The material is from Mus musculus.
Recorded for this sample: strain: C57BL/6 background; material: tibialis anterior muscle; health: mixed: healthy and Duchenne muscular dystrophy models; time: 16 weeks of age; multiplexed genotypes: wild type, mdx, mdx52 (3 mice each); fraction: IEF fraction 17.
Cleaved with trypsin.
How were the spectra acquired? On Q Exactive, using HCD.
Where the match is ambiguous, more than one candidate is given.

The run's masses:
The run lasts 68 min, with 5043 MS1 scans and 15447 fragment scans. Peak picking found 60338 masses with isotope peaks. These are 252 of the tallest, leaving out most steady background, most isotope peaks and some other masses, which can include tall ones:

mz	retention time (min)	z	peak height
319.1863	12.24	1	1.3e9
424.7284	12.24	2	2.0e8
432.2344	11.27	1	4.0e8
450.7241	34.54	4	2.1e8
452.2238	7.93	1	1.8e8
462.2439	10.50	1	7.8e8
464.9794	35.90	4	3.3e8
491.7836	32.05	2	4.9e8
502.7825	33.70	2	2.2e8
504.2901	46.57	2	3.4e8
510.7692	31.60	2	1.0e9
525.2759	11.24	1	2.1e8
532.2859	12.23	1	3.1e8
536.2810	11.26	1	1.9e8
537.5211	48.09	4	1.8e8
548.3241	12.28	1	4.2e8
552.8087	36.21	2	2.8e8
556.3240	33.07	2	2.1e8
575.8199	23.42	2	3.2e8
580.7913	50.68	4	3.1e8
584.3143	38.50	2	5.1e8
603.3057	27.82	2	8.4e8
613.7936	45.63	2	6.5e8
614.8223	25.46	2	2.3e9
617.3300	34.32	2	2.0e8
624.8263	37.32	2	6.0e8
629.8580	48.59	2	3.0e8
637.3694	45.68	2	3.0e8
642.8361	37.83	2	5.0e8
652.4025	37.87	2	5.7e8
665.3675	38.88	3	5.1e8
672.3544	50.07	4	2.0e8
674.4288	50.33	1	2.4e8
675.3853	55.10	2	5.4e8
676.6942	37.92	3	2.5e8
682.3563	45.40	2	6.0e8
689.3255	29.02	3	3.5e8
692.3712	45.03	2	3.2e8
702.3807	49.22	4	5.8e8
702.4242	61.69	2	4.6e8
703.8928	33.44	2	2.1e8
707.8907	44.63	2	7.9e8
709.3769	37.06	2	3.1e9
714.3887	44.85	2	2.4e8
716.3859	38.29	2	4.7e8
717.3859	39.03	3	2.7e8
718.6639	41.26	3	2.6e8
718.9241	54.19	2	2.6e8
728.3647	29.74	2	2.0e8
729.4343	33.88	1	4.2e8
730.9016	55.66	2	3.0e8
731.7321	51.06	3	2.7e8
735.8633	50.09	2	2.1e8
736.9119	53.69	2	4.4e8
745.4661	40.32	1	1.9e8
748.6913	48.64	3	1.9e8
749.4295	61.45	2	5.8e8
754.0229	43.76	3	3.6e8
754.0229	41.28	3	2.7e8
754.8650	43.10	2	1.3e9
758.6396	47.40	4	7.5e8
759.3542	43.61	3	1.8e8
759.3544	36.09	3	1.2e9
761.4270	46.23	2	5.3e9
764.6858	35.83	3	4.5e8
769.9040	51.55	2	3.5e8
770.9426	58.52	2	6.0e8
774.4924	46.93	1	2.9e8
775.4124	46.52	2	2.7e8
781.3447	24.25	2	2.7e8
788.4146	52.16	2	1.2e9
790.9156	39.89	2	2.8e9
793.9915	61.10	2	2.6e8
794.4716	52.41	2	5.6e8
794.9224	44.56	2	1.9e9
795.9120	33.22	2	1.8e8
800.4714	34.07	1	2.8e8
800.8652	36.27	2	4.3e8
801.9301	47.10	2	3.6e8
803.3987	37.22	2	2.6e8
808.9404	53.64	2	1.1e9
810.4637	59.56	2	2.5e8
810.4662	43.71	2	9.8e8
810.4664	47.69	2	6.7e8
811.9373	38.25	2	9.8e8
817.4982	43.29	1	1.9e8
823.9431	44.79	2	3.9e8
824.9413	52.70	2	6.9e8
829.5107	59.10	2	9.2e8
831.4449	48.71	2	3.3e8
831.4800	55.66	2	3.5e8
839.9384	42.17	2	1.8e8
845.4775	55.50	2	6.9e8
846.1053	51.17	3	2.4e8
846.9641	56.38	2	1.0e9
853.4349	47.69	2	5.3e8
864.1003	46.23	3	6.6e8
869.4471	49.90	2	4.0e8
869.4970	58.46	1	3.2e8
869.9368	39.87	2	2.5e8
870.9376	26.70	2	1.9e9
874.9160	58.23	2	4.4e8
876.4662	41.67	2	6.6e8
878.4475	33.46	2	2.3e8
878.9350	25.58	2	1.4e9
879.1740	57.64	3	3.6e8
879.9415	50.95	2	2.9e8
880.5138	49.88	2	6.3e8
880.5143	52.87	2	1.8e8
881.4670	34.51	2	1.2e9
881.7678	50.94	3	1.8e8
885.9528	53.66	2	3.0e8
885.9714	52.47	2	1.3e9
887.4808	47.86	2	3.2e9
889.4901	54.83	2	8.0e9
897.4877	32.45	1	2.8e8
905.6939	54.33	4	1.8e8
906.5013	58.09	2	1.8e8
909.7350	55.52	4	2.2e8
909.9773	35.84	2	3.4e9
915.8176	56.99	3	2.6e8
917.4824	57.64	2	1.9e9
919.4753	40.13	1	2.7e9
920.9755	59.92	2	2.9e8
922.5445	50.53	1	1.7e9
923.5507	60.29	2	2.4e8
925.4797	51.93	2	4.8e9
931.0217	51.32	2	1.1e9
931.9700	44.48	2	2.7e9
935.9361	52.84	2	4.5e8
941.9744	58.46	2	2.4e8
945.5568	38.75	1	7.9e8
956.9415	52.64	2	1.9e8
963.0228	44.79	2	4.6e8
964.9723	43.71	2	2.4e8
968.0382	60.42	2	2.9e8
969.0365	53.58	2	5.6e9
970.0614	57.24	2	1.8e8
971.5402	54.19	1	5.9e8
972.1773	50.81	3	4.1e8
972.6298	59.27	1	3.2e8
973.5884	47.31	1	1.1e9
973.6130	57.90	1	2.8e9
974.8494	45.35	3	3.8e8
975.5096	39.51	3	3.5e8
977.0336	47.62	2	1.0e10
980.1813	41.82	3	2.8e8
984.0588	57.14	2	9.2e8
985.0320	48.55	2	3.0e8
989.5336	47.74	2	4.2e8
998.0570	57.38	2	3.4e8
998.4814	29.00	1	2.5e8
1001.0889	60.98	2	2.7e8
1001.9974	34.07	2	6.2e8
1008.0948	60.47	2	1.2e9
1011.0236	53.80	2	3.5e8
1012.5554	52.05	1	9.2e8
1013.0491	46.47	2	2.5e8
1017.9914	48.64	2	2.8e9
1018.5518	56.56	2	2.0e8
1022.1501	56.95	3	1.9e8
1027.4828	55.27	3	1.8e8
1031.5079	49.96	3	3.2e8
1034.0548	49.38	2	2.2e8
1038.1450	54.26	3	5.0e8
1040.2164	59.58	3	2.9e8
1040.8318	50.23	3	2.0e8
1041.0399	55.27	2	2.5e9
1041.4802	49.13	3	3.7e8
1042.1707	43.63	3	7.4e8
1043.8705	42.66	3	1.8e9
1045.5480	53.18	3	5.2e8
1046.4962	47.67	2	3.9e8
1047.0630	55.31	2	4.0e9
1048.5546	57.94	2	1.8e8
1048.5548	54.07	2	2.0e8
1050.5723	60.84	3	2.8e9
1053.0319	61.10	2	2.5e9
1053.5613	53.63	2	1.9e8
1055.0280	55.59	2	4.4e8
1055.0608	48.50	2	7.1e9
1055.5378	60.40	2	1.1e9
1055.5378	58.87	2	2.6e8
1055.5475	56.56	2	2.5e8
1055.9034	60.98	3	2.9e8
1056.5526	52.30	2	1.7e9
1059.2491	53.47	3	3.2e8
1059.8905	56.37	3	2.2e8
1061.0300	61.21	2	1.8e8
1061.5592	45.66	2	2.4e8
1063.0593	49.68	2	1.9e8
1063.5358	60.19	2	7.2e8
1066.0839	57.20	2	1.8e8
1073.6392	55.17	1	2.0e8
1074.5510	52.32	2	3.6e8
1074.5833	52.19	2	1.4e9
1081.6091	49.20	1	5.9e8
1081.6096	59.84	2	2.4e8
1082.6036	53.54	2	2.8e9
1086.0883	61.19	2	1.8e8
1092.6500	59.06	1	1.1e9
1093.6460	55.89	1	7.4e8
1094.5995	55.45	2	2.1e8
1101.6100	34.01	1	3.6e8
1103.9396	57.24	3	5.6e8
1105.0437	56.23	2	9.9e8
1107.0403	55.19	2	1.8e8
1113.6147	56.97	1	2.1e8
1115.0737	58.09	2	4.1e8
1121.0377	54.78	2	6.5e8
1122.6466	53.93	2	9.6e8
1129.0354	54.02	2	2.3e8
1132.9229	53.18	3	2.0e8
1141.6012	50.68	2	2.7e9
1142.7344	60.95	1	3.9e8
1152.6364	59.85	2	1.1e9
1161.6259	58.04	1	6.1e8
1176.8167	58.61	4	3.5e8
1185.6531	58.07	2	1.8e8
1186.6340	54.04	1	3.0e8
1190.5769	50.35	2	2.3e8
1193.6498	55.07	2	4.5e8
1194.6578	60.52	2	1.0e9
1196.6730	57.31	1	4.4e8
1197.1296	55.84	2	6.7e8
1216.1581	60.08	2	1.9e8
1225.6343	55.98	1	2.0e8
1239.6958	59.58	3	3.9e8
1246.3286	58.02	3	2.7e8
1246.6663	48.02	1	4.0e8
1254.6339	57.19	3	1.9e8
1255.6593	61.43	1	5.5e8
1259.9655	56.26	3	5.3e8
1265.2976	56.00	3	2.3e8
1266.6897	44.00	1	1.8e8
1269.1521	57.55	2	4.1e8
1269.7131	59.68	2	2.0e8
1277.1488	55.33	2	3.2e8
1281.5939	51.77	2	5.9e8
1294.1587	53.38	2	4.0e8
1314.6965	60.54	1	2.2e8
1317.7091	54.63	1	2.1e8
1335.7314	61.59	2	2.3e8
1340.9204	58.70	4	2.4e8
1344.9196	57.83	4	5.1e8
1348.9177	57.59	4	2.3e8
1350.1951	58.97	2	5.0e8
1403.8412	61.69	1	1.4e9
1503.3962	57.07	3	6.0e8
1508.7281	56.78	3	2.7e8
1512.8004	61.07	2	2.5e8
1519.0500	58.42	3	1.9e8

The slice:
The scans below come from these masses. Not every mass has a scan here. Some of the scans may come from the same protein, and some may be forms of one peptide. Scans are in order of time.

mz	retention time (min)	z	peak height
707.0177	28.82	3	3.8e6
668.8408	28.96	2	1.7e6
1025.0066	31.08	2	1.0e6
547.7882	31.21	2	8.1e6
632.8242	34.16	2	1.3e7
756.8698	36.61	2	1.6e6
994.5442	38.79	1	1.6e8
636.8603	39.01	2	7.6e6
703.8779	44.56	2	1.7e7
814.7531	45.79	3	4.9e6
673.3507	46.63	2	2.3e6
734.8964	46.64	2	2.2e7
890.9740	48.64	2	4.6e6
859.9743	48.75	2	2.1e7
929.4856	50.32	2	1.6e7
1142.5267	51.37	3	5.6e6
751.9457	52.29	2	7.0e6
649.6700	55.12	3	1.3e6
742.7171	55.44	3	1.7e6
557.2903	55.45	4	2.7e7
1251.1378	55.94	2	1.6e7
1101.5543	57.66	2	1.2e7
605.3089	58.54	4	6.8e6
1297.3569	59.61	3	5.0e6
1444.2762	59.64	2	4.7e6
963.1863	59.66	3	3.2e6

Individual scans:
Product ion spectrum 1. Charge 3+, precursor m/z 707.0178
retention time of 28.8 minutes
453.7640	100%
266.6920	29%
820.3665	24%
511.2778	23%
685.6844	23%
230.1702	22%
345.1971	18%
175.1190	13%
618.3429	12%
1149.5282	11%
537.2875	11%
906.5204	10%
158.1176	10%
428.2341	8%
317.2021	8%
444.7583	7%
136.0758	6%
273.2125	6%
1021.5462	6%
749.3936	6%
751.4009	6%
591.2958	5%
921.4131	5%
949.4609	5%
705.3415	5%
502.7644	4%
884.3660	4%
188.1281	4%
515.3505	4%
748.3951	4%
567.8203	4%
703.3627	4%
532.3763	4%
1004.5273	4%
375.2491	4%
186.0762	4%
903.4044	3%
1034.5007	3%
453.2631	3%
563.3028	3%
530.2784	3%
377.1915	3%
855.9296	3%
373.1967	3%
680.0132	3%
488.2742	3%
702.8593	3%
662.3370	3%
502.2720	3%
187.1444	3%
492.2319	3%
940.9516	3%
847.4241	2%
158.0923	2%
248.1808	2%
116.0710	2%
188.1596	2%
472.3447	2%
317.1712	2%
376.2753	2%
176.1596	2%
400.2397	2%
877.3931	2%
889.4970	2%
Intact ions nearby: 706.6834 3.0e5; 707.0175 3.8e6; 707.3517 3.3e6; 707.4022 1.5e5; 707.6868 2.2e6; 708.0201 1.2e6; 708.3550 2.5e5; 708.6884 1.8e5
Putative IDs:
1. (tmt)-DM(ox)YNDTLN(deam)GSTEK(tmt)R	99%
Protein: KH domain-containing RNA-binding protein QKI (Qki, Q9QYS9)
Peak identities:
136.08 → immonium Y
158.09 → y1-NH3
175.12 → y1
230.17 → tag ion
266.69 → y2²⁺
317.20 → a1
345.20 → b1
428.23 → b2-CH4SO
444.76 → y6-H2O²⁺
453.76 → y6²⁺
492.23 → b2
502.27 → y7-H2O²⁺
502.76 → y7-NH3²⁺
511.28 → y7²⁺
515.35 → y2-NH3
532.38 → y2
567.82 → y8²⁺
591.30 → b3-CH4SO
618.34 → y9²⁺
685.68 → precursor-CH4SO³⁺
705.34 → b4-CH4SO
820.37 → b5-CH4SO
884.37 → b5
889.50 → y6-NH3
906.52 → y6
921.41 → b6-CH4SO
1004.53 → y7-NH3
1021.55 → y7
1034.50 → b7-CH4SO
1149.53 → b8-CH4SO

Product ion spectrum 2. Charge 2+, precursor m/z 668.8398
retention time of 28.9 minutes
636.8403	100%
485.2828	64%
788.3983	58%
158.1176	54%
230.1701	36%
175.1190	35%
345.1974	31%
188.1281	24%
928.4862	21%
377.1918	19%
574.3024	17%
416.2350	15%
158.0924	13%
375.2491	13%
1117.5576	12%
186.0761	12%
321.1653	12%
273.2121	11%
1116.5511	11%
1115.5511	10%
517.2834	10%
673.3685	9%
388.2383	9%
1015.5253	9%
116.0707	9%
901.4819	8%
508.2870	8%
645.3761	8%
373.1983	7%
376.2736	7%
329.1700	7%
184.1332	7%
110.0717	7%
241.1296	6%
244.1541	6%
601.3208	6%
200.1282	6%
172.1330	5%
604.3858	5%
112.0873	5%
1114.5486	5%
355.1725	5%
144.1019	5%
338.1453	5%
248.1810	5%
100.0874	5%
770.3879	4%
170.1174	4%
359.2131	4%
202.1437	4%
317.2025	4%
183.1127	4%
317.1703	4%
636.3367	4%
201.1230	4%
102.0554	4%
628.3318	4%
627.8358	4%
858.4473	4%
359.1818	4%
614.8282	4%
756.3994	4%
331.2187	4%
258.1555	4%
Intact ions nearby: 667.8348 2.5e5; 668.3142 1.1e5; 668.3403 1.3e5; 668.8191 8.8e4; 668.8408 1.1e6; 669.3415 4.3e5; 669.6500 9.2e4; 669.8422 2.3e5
Putative IDs:
1. (tmt)-DATGVDINM(ox)R	99%
Protein: Adenylate cyclase type 2 (Adcy2, Q80TL1)
Peak identities:
112.09 → immonium R-NH3
158.09 → y1-NH3
175.12 → y1
230.17 → tag ion
258.16 → y2-CH4SO
317.20 → a1
345.20 → b1
388.24 → a2
416.24 → b2
485.28 → y4-CH4SO
517.28 → b3
574.30 → b4
636.84 → precursor-CH4SO²⁺
645.38 → a5
673.37 → b5
756.40 → y7-CH4SO
770.39 → b6-H2O
788.40 → b6
901.48 → b7
928.49 → y9-CH4SO
1015.53 → b8

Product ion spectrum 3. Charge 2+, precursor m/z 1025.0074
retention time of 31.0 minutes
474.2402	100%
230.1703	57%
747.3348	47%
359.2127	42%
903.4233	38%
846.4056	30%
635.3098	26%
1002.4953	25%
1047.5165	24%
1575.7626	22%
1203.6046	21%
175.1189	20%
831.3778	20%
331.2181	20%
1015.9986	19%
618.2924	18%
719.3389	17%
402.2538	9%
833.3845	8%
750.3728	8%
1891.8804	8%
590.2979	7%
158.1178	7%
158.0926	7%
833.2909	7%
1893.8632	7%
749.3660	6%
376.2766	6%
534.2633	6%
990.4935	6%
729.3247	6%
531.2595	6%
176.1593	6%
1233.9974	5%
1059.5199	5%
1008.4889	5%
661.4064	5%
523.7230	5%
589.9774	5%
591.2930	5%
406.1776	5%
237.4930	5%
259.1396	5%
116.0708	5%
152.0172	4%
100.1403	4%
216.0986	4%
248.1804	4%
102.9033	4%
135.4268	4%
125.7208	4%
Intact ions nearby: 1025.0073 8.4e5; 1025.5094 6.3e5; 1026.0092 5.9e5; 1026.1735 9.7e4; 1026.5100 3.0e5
Putative IDs:
1. (tmt)-EDGSEVGVGGAQVTGSNTR	99%
Protein: Cullin-3 (Cul3, Q9JLV5)
Peak identities:
158.09 → y1-NH3
175.12 → y1
216.10 → internal-NT
230.17 → tag ion
259.14 → y2-NH3
331.22 → a1
359.21 → b1
474.24 → b2
531.26 → b3
534.26 → y5
590.30 → a4
618.29 → b4
635.31 → y6
719.34 → a5
729.32 → b5-H2O
747.33 → b5
846.41 → b6
903.42 → b7
990.49 → y10
1002.50 → b8
1016.00 → precursor-H2O²⁺
1047.52 → y11
1059.52 → b9
1203.60 → y13
1575.76 → y17

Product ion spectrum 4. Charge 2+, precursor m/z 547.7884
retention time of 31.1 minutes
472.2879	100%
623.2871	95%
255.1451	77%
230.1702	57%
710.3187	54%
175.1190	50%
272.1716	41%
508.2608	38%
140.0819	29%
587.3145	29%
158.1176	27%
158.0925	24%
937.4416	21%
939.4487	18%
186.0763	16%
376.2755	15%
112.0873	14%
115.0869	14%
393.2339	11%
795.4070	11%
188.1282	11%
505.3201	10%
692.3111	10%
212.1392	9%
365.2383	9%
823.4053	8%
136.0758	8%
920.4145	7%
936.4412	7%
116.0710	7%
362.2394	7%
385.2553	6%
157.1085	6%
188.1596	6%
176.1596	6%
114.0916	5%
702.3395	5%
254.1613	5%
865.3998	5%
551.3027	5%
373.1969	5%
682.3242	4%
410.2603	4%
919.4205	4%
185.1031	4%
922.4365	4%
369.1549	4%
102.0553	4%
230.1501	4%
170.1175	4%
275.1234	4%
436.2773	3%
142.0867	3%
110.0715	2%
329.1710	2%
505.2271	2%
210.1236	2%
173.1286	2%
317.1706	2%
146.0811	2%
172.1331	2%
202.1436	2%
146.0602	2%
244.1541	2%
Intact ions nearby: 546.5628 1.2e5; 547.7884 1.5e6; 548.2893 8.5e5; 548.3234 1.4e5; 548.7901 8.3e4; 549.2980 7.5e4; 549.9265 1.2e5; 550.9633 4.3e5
Putative IDs:
1. (tmt)-YDDSIPR	99%
Protein: Integrin alpha-6 (Itga6, Q61739)
Peak identities:
112.09 → immonium R-NH3
136.08 → immonium Y
157.11 → y1-H2O
158.09 → y1-NH3
175.12 → y1
230.17 → tag ion
254.16 → y2-H2O
255.15 → y2-NH3
272.17 → y2
365.24 → a1
385.26 → y3
393.23 → b1
472.29 → y4
508.26 → b2
587.31 → y5
623.29 → b3
682.32 → a4
692.31 → b4-H2O
702.34 → y6
710.32 → b4
795.41 → a5
823.41 → b5

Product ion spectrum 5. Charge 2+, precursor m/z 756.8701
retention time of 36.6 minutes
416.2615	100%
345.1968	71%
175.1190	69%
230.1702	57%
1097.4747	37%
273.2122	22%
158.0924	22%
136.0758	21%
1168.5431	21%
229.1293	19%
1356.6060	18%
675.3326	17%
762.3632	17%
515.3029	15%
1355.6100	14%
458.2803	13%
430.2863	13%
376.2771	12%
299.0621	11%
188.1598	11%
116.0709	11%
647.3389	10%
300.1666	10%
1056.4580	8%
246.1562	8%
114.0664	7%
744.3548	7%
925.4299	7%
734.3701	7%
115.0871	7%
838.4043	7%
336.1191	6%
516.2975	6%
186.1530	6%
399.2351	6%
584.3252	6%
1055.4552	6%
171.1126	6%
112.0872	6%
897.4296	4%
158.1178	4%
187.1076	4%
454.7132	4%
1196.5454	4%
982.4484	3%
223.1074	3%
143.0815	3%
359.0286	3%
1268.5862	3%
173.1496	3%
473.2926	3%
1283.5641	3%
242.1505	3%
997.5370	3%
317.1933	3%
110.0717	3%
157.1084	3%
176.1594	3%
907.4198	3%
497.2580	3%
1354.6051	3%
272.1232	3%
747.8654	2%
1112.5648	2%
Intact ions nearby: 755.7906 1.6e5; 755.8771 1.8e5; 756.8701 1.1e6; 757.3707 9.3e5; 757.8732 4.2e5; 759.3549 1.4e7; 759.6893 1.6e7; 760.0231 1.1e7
Putative IDs:
1. (tmt)-DLGC(cam)SYGDVAAR	99%
Protein: Spatacsin (Spg11, Q3UHA3)
Peak identities:
112.09 → immonium R-NH3
115.09 → internal-AA-CO
136.08 → immonium Y
143.08 → internal-AA
157.11 → y1-H2O
158.09 → y1-NH3
171.11 → internal-LG
175.12 → y1
229.13 → y2-NH3
230.17 → tag ion
242.15 → internal-VAA
246.16 → y2
272.12 → internal-GDV
300.17 → y3-NH3
317.19 → y3
336.12 → internal-YGD
345.20 → b1
399.24 → y4-NH3
416.26 → y4
430.29 → a2
458.28 → b2
515.30 → b3
647.34 → a4
675.33 → b4
734.37 → a5
744.35 → b5-H2O
747.87 → precursor-H2O²⁺
762.36 → b5
838.40 → y8
897.43 → a6
907.42 → b6-H2O
925.43 → b6
982.45 → b7
1055.46 → y10
1097.47 → b8
1168.54 → y11
1196.55 → b9

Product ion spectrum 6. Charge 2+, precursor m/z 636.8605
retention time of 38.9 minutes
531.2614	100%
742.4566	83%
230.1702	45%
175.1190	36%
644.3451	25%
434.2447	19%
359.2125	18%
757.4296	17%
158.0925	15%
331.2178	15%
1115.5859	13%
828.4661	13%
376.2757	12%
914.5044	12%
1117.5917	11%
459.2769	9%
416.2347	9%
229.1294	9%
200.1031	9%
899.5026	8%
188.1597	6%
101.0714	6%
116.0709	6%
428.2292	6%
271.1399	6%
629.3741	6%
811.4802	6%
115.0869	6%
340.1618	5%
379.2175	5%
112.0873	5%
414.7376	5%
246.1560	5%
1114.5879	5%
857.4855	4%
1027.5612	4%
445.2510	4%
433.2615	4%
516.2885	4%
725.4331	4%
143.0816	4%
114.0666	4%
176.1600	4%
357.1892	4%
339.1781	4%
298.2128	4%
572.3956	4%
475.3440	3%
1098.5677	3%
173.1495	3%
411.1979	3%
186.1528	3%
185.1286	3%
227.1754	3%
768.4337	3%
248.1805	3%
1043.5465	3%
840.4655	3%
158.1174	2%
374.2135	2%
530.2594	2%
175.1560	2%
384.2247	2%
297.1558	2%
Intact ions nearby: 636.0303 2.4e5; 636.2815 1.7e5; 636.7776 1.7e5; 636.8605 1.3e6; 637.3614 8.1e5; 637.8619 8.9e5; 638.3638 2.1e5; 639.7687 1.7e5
Putative IDs:
1. (tmt)-EGDLLAAQAR	99%
Protein: Prelamin-A/C (Lmna, P48678)
Peak identities:
101.07 → immonium Q
112.09 → immonium R-NH3
115.09 → internal-AA-CO
143.08 → internal-AA
158.09 → y1-NH3
175.12 → y1
185.13 → internal-LA
200.10 → internal-AQ
227.18 → internal-LL
229.13 → y2-NH3
230.17 → tag ion
246.16 → y2
271.14 → internal-AAQ
298.21 → internal-LLA
331.22 → a1
357.19 → y3-NH3
359.21 → b1
374.21 → y3
384.22 → internal-LAAQ
416.23 → b2
428.23 → y4-NH3
445.25 → y4
516.29 → y5
531.26 → b3
629.37 → y6
644.35 → b4
725.43 → y7-NH3
742.46 → y7
757.43 → b5
828.47 → b6
857.49 → y8
899.50 → b7
914.50 → y9
1027.56 → b8

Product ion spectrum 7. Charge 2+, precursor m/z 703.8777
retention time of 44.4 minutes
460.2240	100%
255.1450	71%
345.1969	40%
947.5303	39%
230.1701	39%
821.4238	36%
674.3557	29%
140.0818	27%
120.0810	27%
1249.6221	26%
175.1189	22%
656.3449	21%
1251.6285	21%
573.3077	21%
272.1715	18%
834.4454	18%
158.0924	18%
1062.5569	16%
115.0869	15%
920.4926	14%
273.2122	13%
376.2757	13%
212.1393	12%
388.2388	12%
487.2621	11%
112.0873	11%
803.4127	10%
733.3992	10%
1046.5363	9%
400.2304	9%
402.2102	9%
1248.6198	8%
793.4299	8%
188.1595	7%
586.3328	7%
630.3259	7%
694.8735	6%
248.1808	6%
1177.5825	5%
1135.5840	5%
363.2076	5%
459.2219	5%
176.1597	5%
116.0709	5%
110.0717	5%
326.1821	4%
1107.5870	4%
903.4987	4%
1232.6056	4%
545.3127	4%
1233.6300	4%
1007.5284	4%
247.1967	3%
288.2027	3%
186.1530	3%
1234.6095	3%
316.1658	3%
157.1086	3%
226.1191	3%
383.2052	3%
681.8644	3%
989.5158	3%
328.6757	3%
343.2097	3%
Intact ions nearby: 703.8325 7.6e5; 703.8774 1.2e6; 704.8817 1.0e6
Putative IDs:
1. (tmt)-DDITFVSGAPR	99%
Protein: Integrin alpha-6 (Itga6, Q61739)
Peak identities:
112.09 → immonium R-NH3
120.08 → immonium F
157.11 → y1-H2O
158.09 → y1-NH3
175.12 → y1
226.12 → internal-GAP
230.17 → tag ion
255.15 → y2-NH3
272.17 → y2
326.18 → y3-NH3
343.21 → y3
345.20 → b1
383.21 → y4-NH3
400.23 → y4
460.22 → b2
487.26 → y5
545.31 → a3
573.31 → b3
586.33 → y6
656.34 → b4-H2O
674.36 → b4
694.87 → precursor-H2O²⁺
733.40 → y7
793.43 → a5
803.41 → b5-H2O
821.42 → b5
834.45 → y8
920.49 → b6
947.53 → y9
989.52 → b7-H2O
1007.53 → b7
1046.54 → b8-H2O
1062.56 → y10
1107.59 → a9
1135.58 → b9

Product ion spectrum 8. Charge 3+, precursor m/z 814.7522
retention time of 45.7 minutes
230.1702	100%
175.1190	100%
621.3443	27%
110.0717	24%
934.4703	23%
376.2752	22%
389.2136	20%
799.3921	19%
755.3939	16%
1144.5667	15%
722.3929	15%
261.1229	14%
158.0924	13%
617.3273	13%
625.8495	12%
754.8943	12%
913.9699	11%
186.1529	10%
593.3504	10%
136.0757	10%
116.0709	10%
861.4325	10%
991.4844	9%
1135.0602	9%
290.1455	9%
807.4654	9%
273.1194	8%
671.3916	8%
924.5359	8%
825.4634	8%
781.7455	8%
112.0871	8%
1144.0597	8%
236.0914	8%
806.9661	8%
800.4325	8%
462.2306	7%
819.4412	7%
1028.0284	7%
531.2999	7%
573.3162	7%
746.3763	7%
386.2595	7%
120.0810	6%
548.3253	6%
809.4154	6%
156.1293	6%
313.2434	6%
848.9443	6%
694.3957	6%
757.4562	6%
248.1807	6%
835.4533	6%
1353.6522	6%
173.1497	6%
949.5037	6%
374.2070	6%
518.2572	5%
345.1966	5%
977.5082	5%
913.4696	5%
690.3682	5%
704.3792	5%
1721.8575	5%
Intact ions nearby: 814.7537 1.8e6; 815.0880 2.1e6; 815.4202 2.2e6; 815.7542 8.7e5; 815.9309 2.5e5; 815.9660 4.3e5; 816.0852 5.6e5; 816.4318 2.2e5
Putative IDs:
1. (tmt)-YK(succ)TPDEEFK(tmt)EVEVDR	90%
Protein: Collagen alpha-1(XII) chain (Col12a1, Q60847)
Peak identities:
112.09 → immonium R-NH3
120.08 → immonium F
136.08 → immonium Y
158.09 → y1-NH3
175.12 → y1
230.17 → tag ion
273.12 → y2-NH3
290.15 → y2
389.21 → y3
518.26 → y4
593.35 → a2
617.33 → y5
621.34 → b2
625.85 → y8²⁺
690.37 → y9²⁺
694.40 → a3
704.38 → b3-H2O
722.39 → b3
754.89 → y10²⁺
755.39 → y10²⁺ M+1
819.44 → b4
848.94 → b9²⁺
913.47 → b10²⁺
913.97 → b10²⁺ M+1
934.47 → b5

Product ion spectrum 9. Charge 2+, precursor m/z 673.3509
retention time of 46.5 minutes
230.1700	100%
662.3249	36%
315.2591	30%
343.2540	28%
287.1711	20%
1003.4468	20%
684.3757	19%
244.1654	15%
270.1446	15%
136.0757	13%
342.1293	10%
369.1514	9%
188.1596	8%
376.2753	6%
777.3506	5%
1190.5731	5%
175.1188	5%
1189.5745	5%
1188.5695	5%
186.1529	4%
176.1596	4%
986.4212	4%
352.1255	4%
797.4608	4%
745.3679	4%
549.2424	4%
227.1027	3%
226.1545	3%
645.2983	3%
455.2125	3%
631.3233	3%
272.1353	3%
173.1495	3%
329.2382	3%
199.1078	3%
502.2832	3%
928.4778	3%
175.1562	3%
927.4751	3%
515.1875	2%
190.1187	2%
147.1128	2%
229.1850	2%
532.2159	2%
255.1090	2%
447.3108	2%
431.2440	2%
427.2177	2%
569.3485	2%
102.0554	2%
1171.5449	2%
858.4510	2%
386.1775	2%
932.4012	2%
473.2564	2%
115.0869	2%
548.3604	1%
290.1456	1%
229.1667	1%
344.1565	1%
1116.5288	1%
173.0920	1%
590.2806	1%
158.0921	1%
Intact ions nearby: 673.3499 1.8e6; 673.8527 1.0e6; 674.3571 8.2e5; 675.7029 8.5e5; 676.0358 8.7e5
Putative IDs:
1. (tmt)-LPEDLYND(-h2o)R	90%
Protein: Cytochrome b-c1 complex subunit 7 (Uqcrb, Q9D855)
Peak identities:
102.06 → immonium E
136.08 → immonium Y
158.09 → y1-NH3
175.12 → y1
199.11 → internal-PE-CO
227.10 → internal-PE
230.17 → tag ion
255.11 → y2-NH3
272.14 → y2
315.26 → a1
342.13 → internal-PED
343.25 → b1
369.15 → y3-NH3
386.18 → y3
455.21 → internal-PEDL
532.22 → y4-NH3
549.24 → y4
569.35 → b3
645.30 → y5-NH3
662.32 → y5
684.38 → b4
777.35 → y6
797.46 → b5
986.42 → y8-NH3
1003.45 → y8

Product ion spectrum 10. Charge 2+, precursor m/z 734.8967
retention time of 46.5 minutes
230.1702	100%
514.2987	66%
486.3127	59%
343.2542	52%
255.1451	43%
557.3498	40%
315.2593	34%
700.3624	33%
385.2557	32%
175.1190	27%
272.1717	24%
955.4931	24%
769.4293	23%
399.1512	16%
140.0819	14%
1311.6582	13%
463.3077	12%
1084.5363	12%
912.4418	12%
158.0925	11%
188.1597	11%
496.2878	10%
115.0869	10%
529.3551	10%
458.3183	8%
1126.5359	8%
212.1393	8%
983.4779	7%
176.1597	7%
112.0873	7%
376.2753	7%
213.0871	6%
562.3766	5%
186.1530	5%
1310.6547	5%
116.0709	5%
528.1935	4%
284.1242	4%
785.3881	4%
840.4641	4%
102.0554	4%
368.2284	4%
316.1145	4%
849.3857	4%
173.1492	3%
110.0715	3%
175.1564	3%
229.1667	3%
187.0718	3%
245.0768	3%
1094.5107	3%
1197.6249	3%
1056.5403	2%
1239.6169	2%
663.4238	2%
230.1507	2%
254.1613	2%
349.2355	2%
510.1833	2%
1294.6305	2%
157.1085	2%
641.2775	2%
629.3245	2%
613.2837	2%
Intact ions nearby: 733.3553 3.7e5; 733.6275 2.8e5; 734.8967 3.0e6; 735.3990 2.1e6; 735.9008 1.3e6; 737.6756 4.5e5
Putative IDs:
1. (tmt)-LE(me)APDADELPR	90%
Protein: Aconitate hydratase, mitochondrial (Aco2, Q99KI0)
Peak identities:
102.06 → immonium E
112.09 → immonium R-NH3
157.11 → y1-H2O
158.09 → y1-NH3
175.12 → y1
187.07 → internal-DA
213.09 → internal-PD
230.17 → tag ion
245.08 → internal-DE
254.16 → y2-H2O
255.15 → y2-NH3
272.17 → y2
284.12 → internal-APD
315.26 → a1
316.11 → internal-ADE
343.25 → b1
368.23 → y3-NH3
385.26 → y3
399.15 → internal-PDAD
458.32 → a2
486.31 → b2
496.29 → y4-H2O
514.30 → y4
528.19 → internal-PDADE
529.36 → a3
557.35 → b3
629.32 → y5
641.28 → internal-PDADEL
700.36 → y6
769.43 → b5
840.46 → b6
912.44 → y8
955.49 → b7
983.48 → y9
1056.54 → a8
1084.54 → b8
1126.54 → y10
1197.62 → b9

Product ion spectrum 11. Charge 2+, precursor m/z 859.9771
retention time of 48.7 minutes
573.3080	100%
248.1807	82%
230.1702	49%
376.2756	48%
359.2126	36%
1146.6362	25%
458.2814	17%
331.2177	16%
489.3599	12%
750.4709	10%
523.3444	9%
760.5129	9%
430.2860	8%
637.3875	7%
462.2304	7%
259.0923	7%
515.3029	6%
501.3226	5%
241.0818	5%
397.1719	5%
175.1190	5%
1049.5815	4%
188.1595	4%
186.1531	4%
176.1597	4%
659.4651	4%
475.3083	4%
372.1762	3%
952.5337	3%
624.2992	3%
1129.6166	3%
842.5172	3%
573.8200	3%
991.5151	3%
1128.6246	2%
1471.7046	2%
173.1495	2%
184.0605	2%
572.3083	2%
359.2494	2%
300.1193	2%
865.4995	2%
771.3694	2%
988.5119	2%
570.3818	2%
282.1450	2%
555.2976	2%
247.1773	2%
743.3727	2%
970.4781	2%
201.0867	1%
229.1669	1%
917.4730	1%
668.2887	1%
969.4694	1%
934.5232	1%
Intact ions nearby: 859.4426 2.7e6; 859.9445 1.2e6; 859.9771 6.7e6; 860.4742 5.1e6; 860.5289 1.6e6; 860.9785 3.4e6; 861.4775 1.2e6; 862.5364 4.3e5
Putative IDs:
1. (tmt)-EVDPPSDLNFK(tmt)	90%
Protein: Collagen alpha-1(XII) chain (Col12a1, Q60847)
Peak identities:
230.17 → tag ion
282.15 → internal-PPS
300.12 → internal-PSD
331.22 → a1
359.21 → b1
359.25 → y1-NH3
376.28 → y1
397.17 → internal-DPPS
430.29 → a2
458.28 → b2
523.34 → y2
555.30 → b3-H2O
573.31 → b3
573.82 → y8²⁺
624.30 → internal-PPSDLN
637.39 → y3
750.47 → y4
865.50 → y5
934.52 → y6-H2O
952.53 → y6
969.47 → b7
970.48 → b7 M+1
1049.58 → y7
1128.62 → y8-H2O
1129.62 → y8-NH3
1146.64 → y8

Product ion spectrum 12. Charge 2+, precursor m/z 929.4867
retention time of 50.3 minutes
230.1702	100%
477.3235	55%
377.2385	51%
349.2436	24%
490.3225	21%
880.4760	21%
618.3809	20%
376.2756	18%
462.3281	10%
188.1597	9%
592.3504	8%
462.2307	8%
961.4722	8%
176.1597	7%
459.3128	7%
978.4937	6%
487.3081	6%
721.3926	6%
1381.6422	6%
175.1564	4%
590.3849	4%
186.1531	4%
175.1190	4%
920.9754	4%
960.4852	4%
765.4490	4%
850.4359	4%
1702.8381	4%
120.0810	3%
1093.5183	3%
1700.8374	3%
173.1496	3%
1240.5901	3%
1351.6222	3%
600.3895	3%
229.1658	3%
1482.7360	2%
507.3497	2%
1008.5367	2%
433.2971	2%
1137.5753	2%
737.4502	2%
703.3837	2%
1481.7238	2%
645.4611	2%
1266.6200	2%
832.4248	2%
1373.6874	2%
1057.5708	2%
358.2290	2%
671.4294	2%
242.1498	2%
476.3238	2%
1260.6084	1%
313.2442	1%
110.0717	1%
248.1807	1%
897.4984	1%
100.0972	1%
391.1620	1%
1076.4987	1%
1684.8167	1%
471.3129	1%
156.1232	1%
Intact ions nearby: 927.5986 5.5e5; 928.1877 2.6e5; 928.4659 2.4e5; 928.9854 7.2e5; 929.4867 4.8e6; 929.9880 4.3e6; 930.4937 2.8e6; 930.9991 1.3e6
Putative IDs:
1. (tmt)-FIQFDQEEDTK(tmt)	99%
Protein: Ufm1-specific protease 2 (Ufsp2, Q99K23)
Peak identities:
120.08 → immonium F
230.17 → tag ion
242.15 → internal-IQ
349.24 → a1
376.28 → y1
377.24 → b1
391.16 → internal-QFD
459.31 → y2-H2O
462.33 → a2
477.32 → y2
490.32 → b2
590.38 → a3
592.35 → y3
618.38 → b3
703.38 → y4-H2O
721.39 → y4
737.45 → a4
765.45 → b4
832.42 → y5-H2O
850.44 → y5
880.48 → b5
920.98 → precursor-NH3²⁺
960.49 → y6-H2O
961.47 → y6-NH3
978.49 → y6
1008.54 → b6
1076.50 → y7-NH3
1093.52 → y7
1137.58 → b7
1240.59 → y8
1266.62 → b8
1351.62 → y9-NH3
1381.64 → b9
1481.72 → y10
1482.74 → y10 M+1

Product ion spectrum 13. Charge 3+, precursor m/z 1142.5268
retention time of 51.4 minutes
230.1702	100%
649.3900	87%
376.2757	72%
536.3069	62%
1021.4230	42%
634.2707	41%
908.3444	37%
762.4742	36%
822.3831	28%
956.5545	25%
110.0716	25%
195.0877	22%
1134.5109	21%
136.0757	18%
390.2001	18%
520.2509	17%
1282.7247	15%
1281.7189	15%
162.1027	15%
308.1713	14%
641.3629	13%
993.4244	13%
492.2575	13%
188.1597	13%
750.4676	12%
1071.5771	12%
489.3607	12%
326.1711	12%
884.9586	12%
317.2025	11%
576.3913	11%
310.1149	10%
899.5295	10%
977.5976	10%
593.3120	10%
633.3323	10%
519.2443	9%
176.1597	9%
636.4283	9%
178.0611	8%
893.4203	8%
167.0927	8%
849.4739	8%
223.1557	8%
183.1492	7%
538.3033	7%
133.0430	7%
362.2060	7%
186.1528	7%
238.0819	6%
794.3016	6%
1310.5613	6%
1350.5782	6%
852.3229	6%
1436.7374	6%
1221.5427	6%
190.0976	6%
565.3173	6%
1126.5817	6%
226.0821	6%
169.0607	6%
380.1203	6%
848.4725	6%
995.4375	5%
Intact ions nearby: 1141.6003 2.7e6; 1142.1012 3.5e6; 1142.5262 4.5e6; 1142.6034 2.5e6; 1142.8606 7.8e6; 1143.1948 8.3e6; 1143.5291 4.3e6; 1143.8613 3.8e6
Putative IDs:
1. (tmt)-C(cam)EDC(cam)GGLLSEGDNQGC(cam)YPLDGHILC(cam)K(tmt)	99%
Protein: Lipoma-preferred partner homolog (Lpp, Q8BFW7)
Peak identities:
110.07 → immonium H
133.04 → immonium C(cam)
136.08 → immonium Y
167.09 → internal-GH-CO
195.09 → internal-GH
230.17 → tag ion
308.17 → internal-GHI
310.11 → internal-DGH
326.17 → internal-PLD
362.21 → a1
376.28 → y1
390.20 → b1
519.24 → b2
520.25 → internal-PLDGH
536.31 → y2
633.33 → internal-PLDGHI
634.27 → b3
641.36 → y9²⁺
649.39 → y3
762.47 → y4
794.30 → b4
899.53 → y5
908.34 → b6
956.55 → y6
1021.42 → b7
1071.58 → y7
1134.51 → b8
1221.54 → b9
1281.72 → y9
1282.72 → y9 M+1
1350.58 → b10

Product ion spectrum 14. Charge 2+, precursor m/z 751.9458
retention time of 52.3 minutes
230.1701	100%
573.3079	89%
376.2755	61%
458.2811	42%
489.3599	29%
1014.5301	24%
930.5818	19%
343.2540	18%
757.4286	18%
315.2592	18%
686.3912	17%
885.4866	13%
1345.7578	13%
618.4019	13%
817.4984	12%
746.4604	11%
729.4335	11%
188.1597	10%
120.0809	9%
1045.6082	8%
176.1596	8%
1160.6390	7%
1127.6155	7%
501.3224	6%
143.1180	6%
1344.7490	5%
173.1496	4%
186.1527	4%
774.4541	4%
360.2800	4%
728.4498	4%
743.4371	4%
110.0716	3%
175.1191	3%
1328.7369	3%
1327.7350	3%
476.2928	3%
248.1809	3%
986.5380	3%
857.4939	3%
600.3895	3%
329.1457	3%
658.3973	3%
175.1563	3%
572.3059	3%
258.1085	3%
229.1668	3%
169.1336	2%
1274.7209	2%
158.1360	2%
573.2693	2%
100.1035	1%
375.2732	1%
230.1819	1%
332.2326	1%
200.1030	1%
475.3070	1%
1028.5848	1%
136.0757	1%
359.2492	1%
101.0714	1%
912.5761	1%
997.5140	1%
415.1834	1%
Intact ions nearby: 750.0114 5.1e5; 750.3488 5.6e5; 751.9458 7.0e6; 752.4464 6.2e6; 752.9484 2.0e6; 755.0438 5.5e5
Putative IDs:
1. (tmt)-IDDLAQEIK(tmt)	99%
Protein: Laminin subunit alpha-2 (Lama2, Q60675)
Peak identities:
101.07 → immonium Q
200.10 → internal-AQ
230.17 → tag ion
258.11 → internal-QE
315.26 → a1
329.15 → internal-AQE
343.25 → b1
359.25 → y1-NH3
376.28 → y1
415.18 → internal-DDLA
458.28 → b2
489.36 → y2
572.31 → y8-NH3²⁺
573.31 → b3
600.39 → y3-H2O
618.40 → y3
658.40 → a4
686.39 → b4
728.45 → y4-H2O
729.43 → y4-NH3
743.44 → precursor-NH3²⁺
746.46 → y4
757.43 → b5
817.50 → y5
857.49 → a6
885.49 → b6
912.58 → y6-H2O
930.58 → y6
986.54 → a7
1014.53 → b7
1028.58 → y7-NH3
1045.61 → y7
1127.62 → b8
1160.64 → y8

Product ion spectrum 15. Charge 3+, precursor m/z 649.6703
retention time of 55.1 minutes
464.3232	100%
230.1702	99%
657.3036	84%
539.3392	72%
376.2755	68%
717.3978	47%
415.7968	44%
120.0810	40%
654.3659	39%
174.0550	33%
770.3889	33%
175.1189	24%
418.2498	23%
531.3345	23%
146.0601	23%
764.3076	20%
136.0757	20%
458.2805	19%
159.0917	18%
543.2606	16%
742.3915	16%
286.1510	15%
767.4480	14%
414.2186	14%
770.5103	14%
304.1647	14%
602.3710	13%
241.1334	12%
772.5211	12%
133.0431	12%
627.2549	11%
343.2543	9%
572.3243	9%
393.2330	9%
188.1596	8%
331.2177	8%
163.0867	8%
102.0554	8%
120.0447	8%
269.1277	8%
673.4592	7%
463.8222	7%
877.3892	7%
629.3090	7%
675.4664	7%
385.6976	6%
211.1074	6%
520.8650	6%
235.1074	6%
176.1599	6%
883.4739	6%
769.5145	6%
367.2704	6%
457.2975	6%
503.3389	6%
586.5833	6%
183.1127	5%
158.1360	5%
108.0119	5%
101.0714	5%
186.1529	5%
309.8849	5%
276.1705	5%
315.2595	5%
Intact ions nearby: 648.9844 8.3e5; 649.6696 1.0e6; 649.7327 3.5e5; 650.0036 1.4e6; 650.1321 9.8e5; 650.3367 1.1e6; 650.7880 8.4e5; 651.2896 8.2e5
Putative IDs: no reliable match

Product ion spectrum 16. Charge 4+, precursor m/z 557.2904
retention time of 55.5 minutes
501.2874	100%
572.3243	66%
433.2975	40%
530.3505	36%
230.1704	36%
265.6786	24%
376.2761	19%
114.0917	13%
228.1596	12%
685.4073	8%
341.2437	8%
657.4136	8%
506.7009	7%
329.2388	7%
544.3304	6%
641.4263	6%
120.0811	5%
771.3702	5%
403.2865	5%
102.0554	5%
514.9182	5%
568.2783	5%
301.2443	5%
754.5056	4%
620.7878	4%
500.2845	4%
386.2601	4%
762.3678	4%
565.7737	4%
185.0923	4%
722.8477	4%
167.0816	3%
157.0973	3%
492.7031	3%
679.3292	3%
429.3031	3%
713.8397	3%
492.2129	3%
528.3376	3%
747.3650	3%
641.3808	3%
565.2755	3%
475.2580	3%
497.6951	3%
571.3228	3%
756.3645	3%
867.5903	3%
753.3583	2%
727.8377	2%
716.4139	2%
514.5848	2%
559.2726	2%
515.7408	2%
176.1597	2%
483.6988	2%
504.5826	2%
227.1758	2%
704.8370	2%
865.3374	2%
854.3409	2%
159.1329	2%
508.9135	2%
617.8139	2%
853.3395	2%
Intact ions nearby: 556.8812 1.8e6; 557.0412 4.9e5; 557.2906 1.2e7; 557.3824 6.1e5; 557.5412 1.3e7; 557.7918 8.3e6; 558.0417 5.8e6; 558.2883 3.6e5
Putative IDs:
1. (tmt)-VGDAIPSVEVFEGEPGK(tmt), carrying a calcium ion in place of two protons (+37.947 Da) at an undetermined site	90%
Protein: Peroxiredoxin-5, mitochondrial (Prdx5, P99029)
Peak identities:
102.06 → immonium E
120.08 → immonium F
157.10 → internal-PS-CO
167.08 → internal-PS-H2O
185.09 → internal-PS
230.17 → tag ion
265.68 → y3²⁺
301.24 → a1
329.24 → b1
376.28 → y1
386.26 → b2
433.30 → y2
475.26 → internal-VEVF
501.29 → b3
515.74 → y7²⁺
530.35 → y3
544.33 → a4
565.28 → y8²⁺
572.32 → b4
620.79 → y9-H2O²⁺
641.38 → y4-H2O
657.41 → a5
679.33 → y10²⁺
685.41 → b5
713.84 → y11-H2O²⁺
716.41 → y5
722.85 → y11²⁺
762.37 → y12-H2O²⁺
771.37 → y12²⁺

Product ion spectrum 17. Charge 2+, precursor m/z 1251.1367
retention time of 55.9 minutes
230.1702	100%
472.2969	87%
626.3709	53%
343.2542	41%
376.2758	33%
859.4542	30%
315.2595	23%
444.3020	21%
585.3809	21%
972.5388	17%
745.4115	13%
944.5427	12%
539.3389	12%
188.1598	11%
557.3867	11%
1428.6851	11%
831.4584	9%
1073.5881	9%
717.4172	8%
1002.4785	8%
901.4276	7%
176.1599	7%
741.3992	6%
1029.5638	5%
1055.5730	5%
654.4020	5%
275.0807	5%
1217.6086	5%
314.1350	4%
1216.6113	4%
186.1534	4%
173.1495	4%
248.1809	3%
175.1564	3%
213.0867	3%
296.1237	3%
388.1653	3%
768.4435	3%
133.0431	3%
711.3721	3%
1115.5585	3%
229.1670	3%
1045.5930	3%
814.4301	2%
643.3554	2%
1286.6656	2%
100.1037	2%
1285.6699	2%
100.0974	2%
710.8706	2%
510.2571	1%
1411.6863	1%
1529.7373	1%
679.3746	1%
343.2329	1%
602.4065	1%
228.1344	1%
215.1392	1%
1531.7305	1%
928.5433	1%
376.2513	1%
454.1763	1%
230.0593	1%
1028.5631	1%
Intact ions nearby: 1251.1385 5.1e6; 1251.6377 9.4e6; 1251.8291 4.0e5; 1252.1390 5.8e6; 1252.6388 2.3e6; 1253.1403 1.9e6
Putative IDs:
1. (tmt)-LEIC(cam)NLTPDTLTC(cam)DSYK(tmt)	99%
Protein: Calpain-2 catalytic subunit (Capn2, O08529)
Peak identities:
133.04 → immonium C(cam)
213.09 → internal-PD
215.14 → internal-LT
228.13 → internal-NL
230.17 → tag ion
275.08 → internal-C(cam)N
296.12 → internal-TPD-H2O
314.14 → internal-TPD
315.26 → a1
343.25 → b1
376.28 → y1
388.17 → internal-IC(cam)N
444.30 → a2
472.30 → b2
539.34 → y2
557.39 → a3
585.38 → b3
626.37 → y3
717.42 → a4
741.40 → y4
745.41 → b4
831.46 → a5
859.45 → b5
901.43 → y5
944.54 → a6
972.54 → b6
1002.48 → y6
1045.59 → a7
1055.57 → b7-H2O
1073.59 → b7
1115.56 → y7
1216.61 → y8
1217.61 → y8 M+1
1285.67 → b9
1286.67 → b9 M+1
1428.69 → y10
1529.74 → y11

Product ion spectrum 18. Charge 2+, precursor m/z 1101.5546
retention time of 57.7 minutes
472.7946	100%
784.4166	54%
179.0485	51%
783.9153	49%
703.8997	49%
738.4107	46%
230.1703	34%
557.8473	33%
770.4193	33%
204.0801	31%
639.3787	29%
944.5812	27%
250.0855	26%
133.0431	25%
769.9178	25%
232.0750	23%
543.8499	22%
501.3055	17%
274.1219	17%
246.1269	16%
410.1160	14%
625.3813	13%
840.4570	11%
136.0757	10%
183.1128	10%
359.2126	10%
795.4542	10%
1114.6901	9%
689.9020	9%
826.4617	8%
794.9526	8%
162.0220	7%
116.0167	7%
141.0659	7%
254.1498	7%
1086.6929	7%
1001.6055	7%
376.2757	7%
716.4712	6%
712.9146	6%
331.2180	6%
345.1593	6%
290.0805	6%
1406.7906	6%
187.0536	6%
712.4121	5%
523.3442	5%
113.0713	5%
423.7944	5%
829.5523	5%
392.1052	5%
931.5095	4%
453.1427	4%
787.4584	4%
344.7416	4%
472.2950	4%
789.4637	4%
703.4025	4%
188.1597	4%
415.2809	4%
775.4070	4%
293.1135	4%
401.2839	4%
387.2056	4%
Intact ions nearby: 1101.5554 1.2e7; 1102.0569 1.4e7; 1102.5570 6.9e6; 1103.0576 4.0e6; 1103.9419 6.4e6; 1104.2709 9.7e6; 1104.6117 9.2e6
Putative IDs:
1. (tmt)-EK(tmt)LDGLYEC(cam)ILC(cam)AC(cam)	99%
Protein: Succinate dehydrogenase [ubiquinone] iron-sulfur subunit, mitochondrial (Sdhb, Q9CQA3)
Peak identities:
133.04 → immonium C(cam)
136.08 → immonium Y
179.05 → y1
230.17 → tag ion
232.08 → y2-H2O
250.09 → y2
331.22 → a1
345.16 → internal-LC(cam)A
359.21 → b1
387.21 → internal-C(cam)IL
392.11 → y3-H2O
410.12 → y3
453.14 → internal-YEC(cam)
639.38 → b7²⁺
703.90 → b8²⁺
716.47 → b2
775.41 → b9-NH3²⁺
783.92 → b9²⁺
784.42 → b9²⁺ M+1
829.55 → b3
840.46 → b10²⁺
944.58 → b4
1001.61 → b5
1086.69 → a6
1114.69 → b6
1406.79 → b8

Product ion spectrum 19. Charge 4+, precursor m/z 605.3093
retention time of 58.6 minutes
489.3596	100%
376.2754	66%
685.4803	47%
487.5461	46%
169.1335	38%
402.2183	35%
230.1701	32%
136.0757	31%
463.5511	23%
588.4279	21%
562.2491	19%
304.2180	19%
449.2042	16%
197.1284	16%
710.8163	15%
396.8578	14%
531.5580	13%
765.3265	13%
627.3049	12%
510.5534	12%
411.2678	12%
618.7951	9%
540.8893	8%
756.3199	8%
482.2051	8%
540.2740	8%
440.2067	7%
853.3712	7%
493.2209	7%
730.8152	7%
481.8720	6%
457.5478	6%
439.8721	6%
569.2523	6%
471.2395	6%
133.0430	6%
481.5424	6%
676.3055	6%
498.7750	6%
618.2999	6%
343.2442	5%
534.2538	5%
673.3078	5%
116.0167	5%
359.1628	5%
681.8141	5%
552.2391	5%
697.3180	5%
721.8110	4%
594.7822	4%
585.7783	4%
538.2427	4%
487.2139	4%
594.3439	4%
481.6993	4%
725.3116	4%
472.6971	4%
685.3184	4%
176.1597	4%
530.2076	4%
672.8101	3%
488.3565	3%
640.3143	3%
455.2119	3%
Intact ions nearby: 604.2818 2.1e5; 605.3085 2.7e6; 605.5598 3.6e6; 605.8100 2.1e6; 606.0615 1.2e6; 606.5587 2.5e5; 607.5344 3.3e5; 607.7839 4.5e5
Putative IDs:
1. (tmt)-GDC(cam)YQVLIEDC(cam)IPVLK(tmt) with a calcium ion in place of two protons (+37.947 Da) (unlocalised)	90%
Protein: Spermine synthase (Sms, P97355)
Peak identities:
133.04 → immonium C(cam)
136.08 → immonium Y
169.13 → internal-PV-CO
197.13 → internal-PV
230.17 → tag ion
343.24 → y4²⁺
376.28 → y1
402.22 → b2
489.36 → y2
534.25 → a3
562.25 → b3
588.43 → y3
685.48 → y4
697.32 → a4
725.31 → b4
853.37 → b5

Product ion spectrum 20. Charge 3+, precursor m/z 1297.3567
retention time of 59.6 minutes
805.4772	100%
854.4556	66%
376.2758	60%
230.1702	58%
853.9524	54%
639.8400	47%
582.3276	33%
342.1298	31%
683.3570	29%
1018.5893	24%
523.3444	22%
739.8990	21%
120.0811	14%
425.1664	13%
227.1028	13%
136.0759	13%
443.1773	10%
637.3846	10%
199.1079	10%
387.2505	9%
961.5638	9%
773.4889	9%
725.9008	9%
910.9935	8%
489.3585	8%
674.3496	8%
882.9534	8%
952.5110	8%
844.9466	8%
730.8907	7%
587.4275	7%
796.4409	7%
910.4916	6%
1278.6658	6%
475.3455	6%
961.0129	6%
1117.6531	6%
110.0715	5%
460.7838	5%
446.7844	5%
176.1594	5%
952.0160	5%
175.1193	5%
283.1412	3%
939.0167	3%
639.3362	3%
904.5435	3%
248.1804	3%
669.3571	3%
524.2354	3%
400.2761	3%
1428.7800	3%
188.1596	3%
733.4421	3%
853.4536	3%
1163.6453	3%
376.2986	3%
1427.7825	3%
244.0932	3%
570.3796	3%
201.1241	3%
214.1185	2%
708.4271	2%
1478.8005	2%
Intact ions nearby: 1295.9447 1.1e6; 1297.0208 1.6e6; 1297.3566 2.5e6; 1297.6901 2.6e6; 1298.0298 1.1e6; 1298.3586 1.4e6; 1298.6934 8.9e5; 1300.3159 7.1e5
Putative IDs:
1. (tmt)-K(tmt)GEFAGDDSLLDLTPEDTVFYVGGVPANFK(tmt) via the M+1 peak	99%
Protein: Laminin subunit alpha-4 (Lama4, P97927)
Peak identities:
120.08 → immonium F
136.08 → immonium Y
199.11 → internal-TP
201.12 → internal-SL
214.12 → internal-VGG
227.10 → internal-PE
230.17 → tag ion
244.09 → internal-AGD
283.14 → internal-PAN
342.13 → internal-PED
376.28 → y1
387.25 → b3²⁺
443.18 → internal-TPED
460.78 → b4²⁺
523.34 → y2
582.33 → b7²⁺
587.43 → b1
637.38 → y3
639.84 → b8²⁺
674.35 → b9-H2O²⁺
683.36 → b9²⁺
708.43 → y4
730.89 → b10-H2O²⁺
739.90 → b10²⁺
773.49 → b3
796.44 → b11²⁺
805.48 → y5
844.95 → b12-H2O²⁺
853.95 → b12²⁺
854.46 → b12²⁺ M+1
904.54 → y6
910.49 → b13²⁺
910.99 → b13²⁺ M+1
952.02 → b14-H2O²⁺
952.51 → b14-NH3²⁺
961.01 → b14²⁺
961.56 → y7
1018.59 → y8
1117.65 → y9
1163.65 → b7
1278.67 → b8
1427.78 → y11
1428.78 → y11 M+1
1478.80 → b10

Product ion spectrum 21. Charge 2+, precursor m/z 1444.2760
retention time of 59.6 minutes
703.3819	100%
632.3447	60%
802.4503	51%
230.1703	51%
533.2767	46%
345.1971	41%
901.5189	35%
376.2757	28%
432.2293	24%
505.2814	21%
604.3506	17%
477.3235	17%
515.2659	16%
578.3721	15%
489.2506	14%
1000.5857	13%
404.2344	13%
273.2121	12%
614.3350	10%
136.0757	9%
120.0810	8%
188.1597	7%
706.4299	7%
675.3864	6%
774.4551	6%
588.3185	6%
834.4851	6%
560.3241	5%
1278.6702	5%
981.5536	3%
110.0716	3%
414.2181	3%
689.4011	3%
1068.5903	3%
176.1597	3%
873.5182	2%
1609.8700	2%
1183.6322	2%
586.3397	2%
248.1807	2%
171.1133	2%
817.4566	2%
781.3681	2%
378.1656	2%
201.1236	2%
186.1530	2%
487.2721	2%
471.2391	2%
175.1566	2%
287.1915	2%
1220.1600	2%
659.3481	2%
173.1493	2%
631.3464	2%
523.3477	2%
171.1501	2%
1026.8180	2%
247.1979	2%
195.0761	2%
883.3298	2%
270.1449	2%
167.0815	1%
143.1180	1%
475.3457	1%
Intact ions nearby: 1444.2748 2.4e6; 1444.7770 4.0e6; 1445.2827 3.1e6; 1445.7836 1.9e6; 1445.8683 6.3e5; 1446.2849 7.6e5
Putative IDs:
1. (tmt)-DSTVAVVVYDITNVNSFQQTTK(tmt)	99%
Protein: Ras-related protein Rab-6A (Rab6a, P35279)
Peak identities:
120.08 → immonium F
136.08 → immonium Y
143.12 → internal-VA-CO
171.11 → internal-VA
201.12 → internal-TV
230.17 → tag ion
345.20 → b1
376.28 → y1
378.17 → internal-VYD
404.23 → a2
414.22 → b2-H2O
432.23 → b2
477.32 → y2
505.28 → a3
515.27 → b3-H2O
533.28 → b3
578.37 → y3
604.35 → a4
614.34 → b4-H2O
632.34 → b4
675.39 → a5
689.40 → y4-NH3
703.38 → b5
706.43 → y4
774.46 → a6
802.45 → b6
817.46 → y5-NH3
834.49 → y5
873.52 → a7
901.52 → b7
981.55 → y6
1000.59 → b8
1068.59 → y7
1220.16 → y20-NH3²⁺
1278.67 → b10
1609.87 → y12

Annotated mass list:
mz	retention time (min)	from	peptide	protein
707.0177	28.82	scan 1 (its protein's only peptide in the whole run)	(tmt)-DM(ox)YNDTLN(deam)GSTEK(tmt)R	Qki (rests on one peptide)
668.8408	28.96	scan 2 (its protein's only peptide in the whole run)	(tmt)-DATGVDINM(ox)R	Adcy2 (rests on one peptide)
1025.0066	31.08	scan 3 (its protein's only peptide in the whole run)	(tmt)-EDGSEVGVGGAQVTGSNTR	Cul3 (rests on one peptide)
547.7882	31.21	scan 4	(tmt)-YDDSIPR	Itga6
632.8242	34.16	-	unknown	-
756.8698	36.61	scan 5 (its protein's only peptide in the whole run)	(tmt)-DLGC(cam)SYGDVAAR	Spg11 (rests on one peptide)
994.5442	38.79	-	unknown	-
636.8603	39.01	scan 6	(tmt)-EGDLLAAQAR	Lmna
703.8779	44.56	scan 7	(tmt)-DDITFVSGAPR	Itga6
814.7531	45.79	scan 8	(tmt)-YK(succ)TPDEEFK(tmt)EVEVDR	Col12a1
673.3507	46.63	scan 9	(tmt)-LPEDLYND(-h2o)R	Uqcrb
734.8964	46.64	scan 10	(tmt)-LE(me)APDADELPR	Aco2
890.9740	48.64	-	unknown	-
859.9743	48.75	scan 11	(tmt)-EVDPPSDLNFK(tmt)	Col12a1
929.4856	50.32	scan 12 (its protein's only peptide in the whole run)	(tmt)-FIQFDQEEDTK(tmt)	Ufsp2 (rests on one peptide)
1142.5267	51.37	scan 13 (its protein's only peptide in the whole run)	(tmt)-C(cam)EDC(cam)GGLLSEGDNQGC(cam)YPLDGHILC(cam)K(tmt)	Lpp (rests on one peptide)
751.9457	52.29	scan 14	(tmt)-IDDLAQEIK(tmt)	Lama2
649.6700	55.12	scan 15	unknown	-
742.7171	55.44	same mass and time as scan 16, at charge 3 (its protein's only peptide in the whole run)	(tmt)-VGDAIPSVEVFEGEPGK(tmt) with a calcium ion in place of two protons (+37.947 Da); the site is not settled	Prdx5 (rests on one peptide)
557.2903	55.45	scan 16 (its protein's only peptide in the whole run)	(tmt)-VGDAIPSVEVFEGEPGK(tmt) and a calcium ion in place of two protons (+37.947 Da), position not fixed by the fragments	Prdx5 (rests on one peptide)
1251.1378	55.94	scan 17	(tmt)-LEIC(cam)NLTPDTLTC(cam)DSYK(tmt)	Capn2
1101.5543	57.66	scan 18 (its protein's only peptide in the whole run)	(tmt)-EK(tmt)LDGLYEC(cam)ILC(cam)AC(cam)	Sdhb (rests on one peptide)
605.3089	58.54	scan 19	(tmt)-GDC(cam)YQVLIEDC(cam)IPVLK(tmt) with a calcium ion in place of two protons (+37.947 Da); the site is not settled	Sms
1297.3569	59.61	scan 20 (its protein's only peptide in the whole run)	(tmt)-K(tmt)GEFAGDDSLLDLTPEDTVFYVGGVPANFK(tmt) via the M+1 peak	Lama4 (rests on one peptide)
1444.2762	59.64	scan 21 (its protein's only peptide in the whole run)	(tmt)-DSTVAVVVYDITNVNSFQQTTK(tmt)	Rab6a (rests on one peptide)
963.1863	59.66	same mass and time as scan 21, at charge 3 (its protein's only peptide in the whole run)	(tmt)-DSTVAVVVYDITNVNSFQQTTK(tmt)	Rab6a (rests on one peptide)

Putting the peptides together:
- Scans 4 and 7: 2 peptides of Integrin alpha-6 (Itga6, Q61739). These scans cover residues 272-282 and 1047-1053 of its 1091 residues.
- Scans 8 and 11: 2 peptides of Collagen alpha-1(XII) chain (Col12a1, Q60847). These scans cover residues 24-34 and 1600-1614 of its 3120 residues.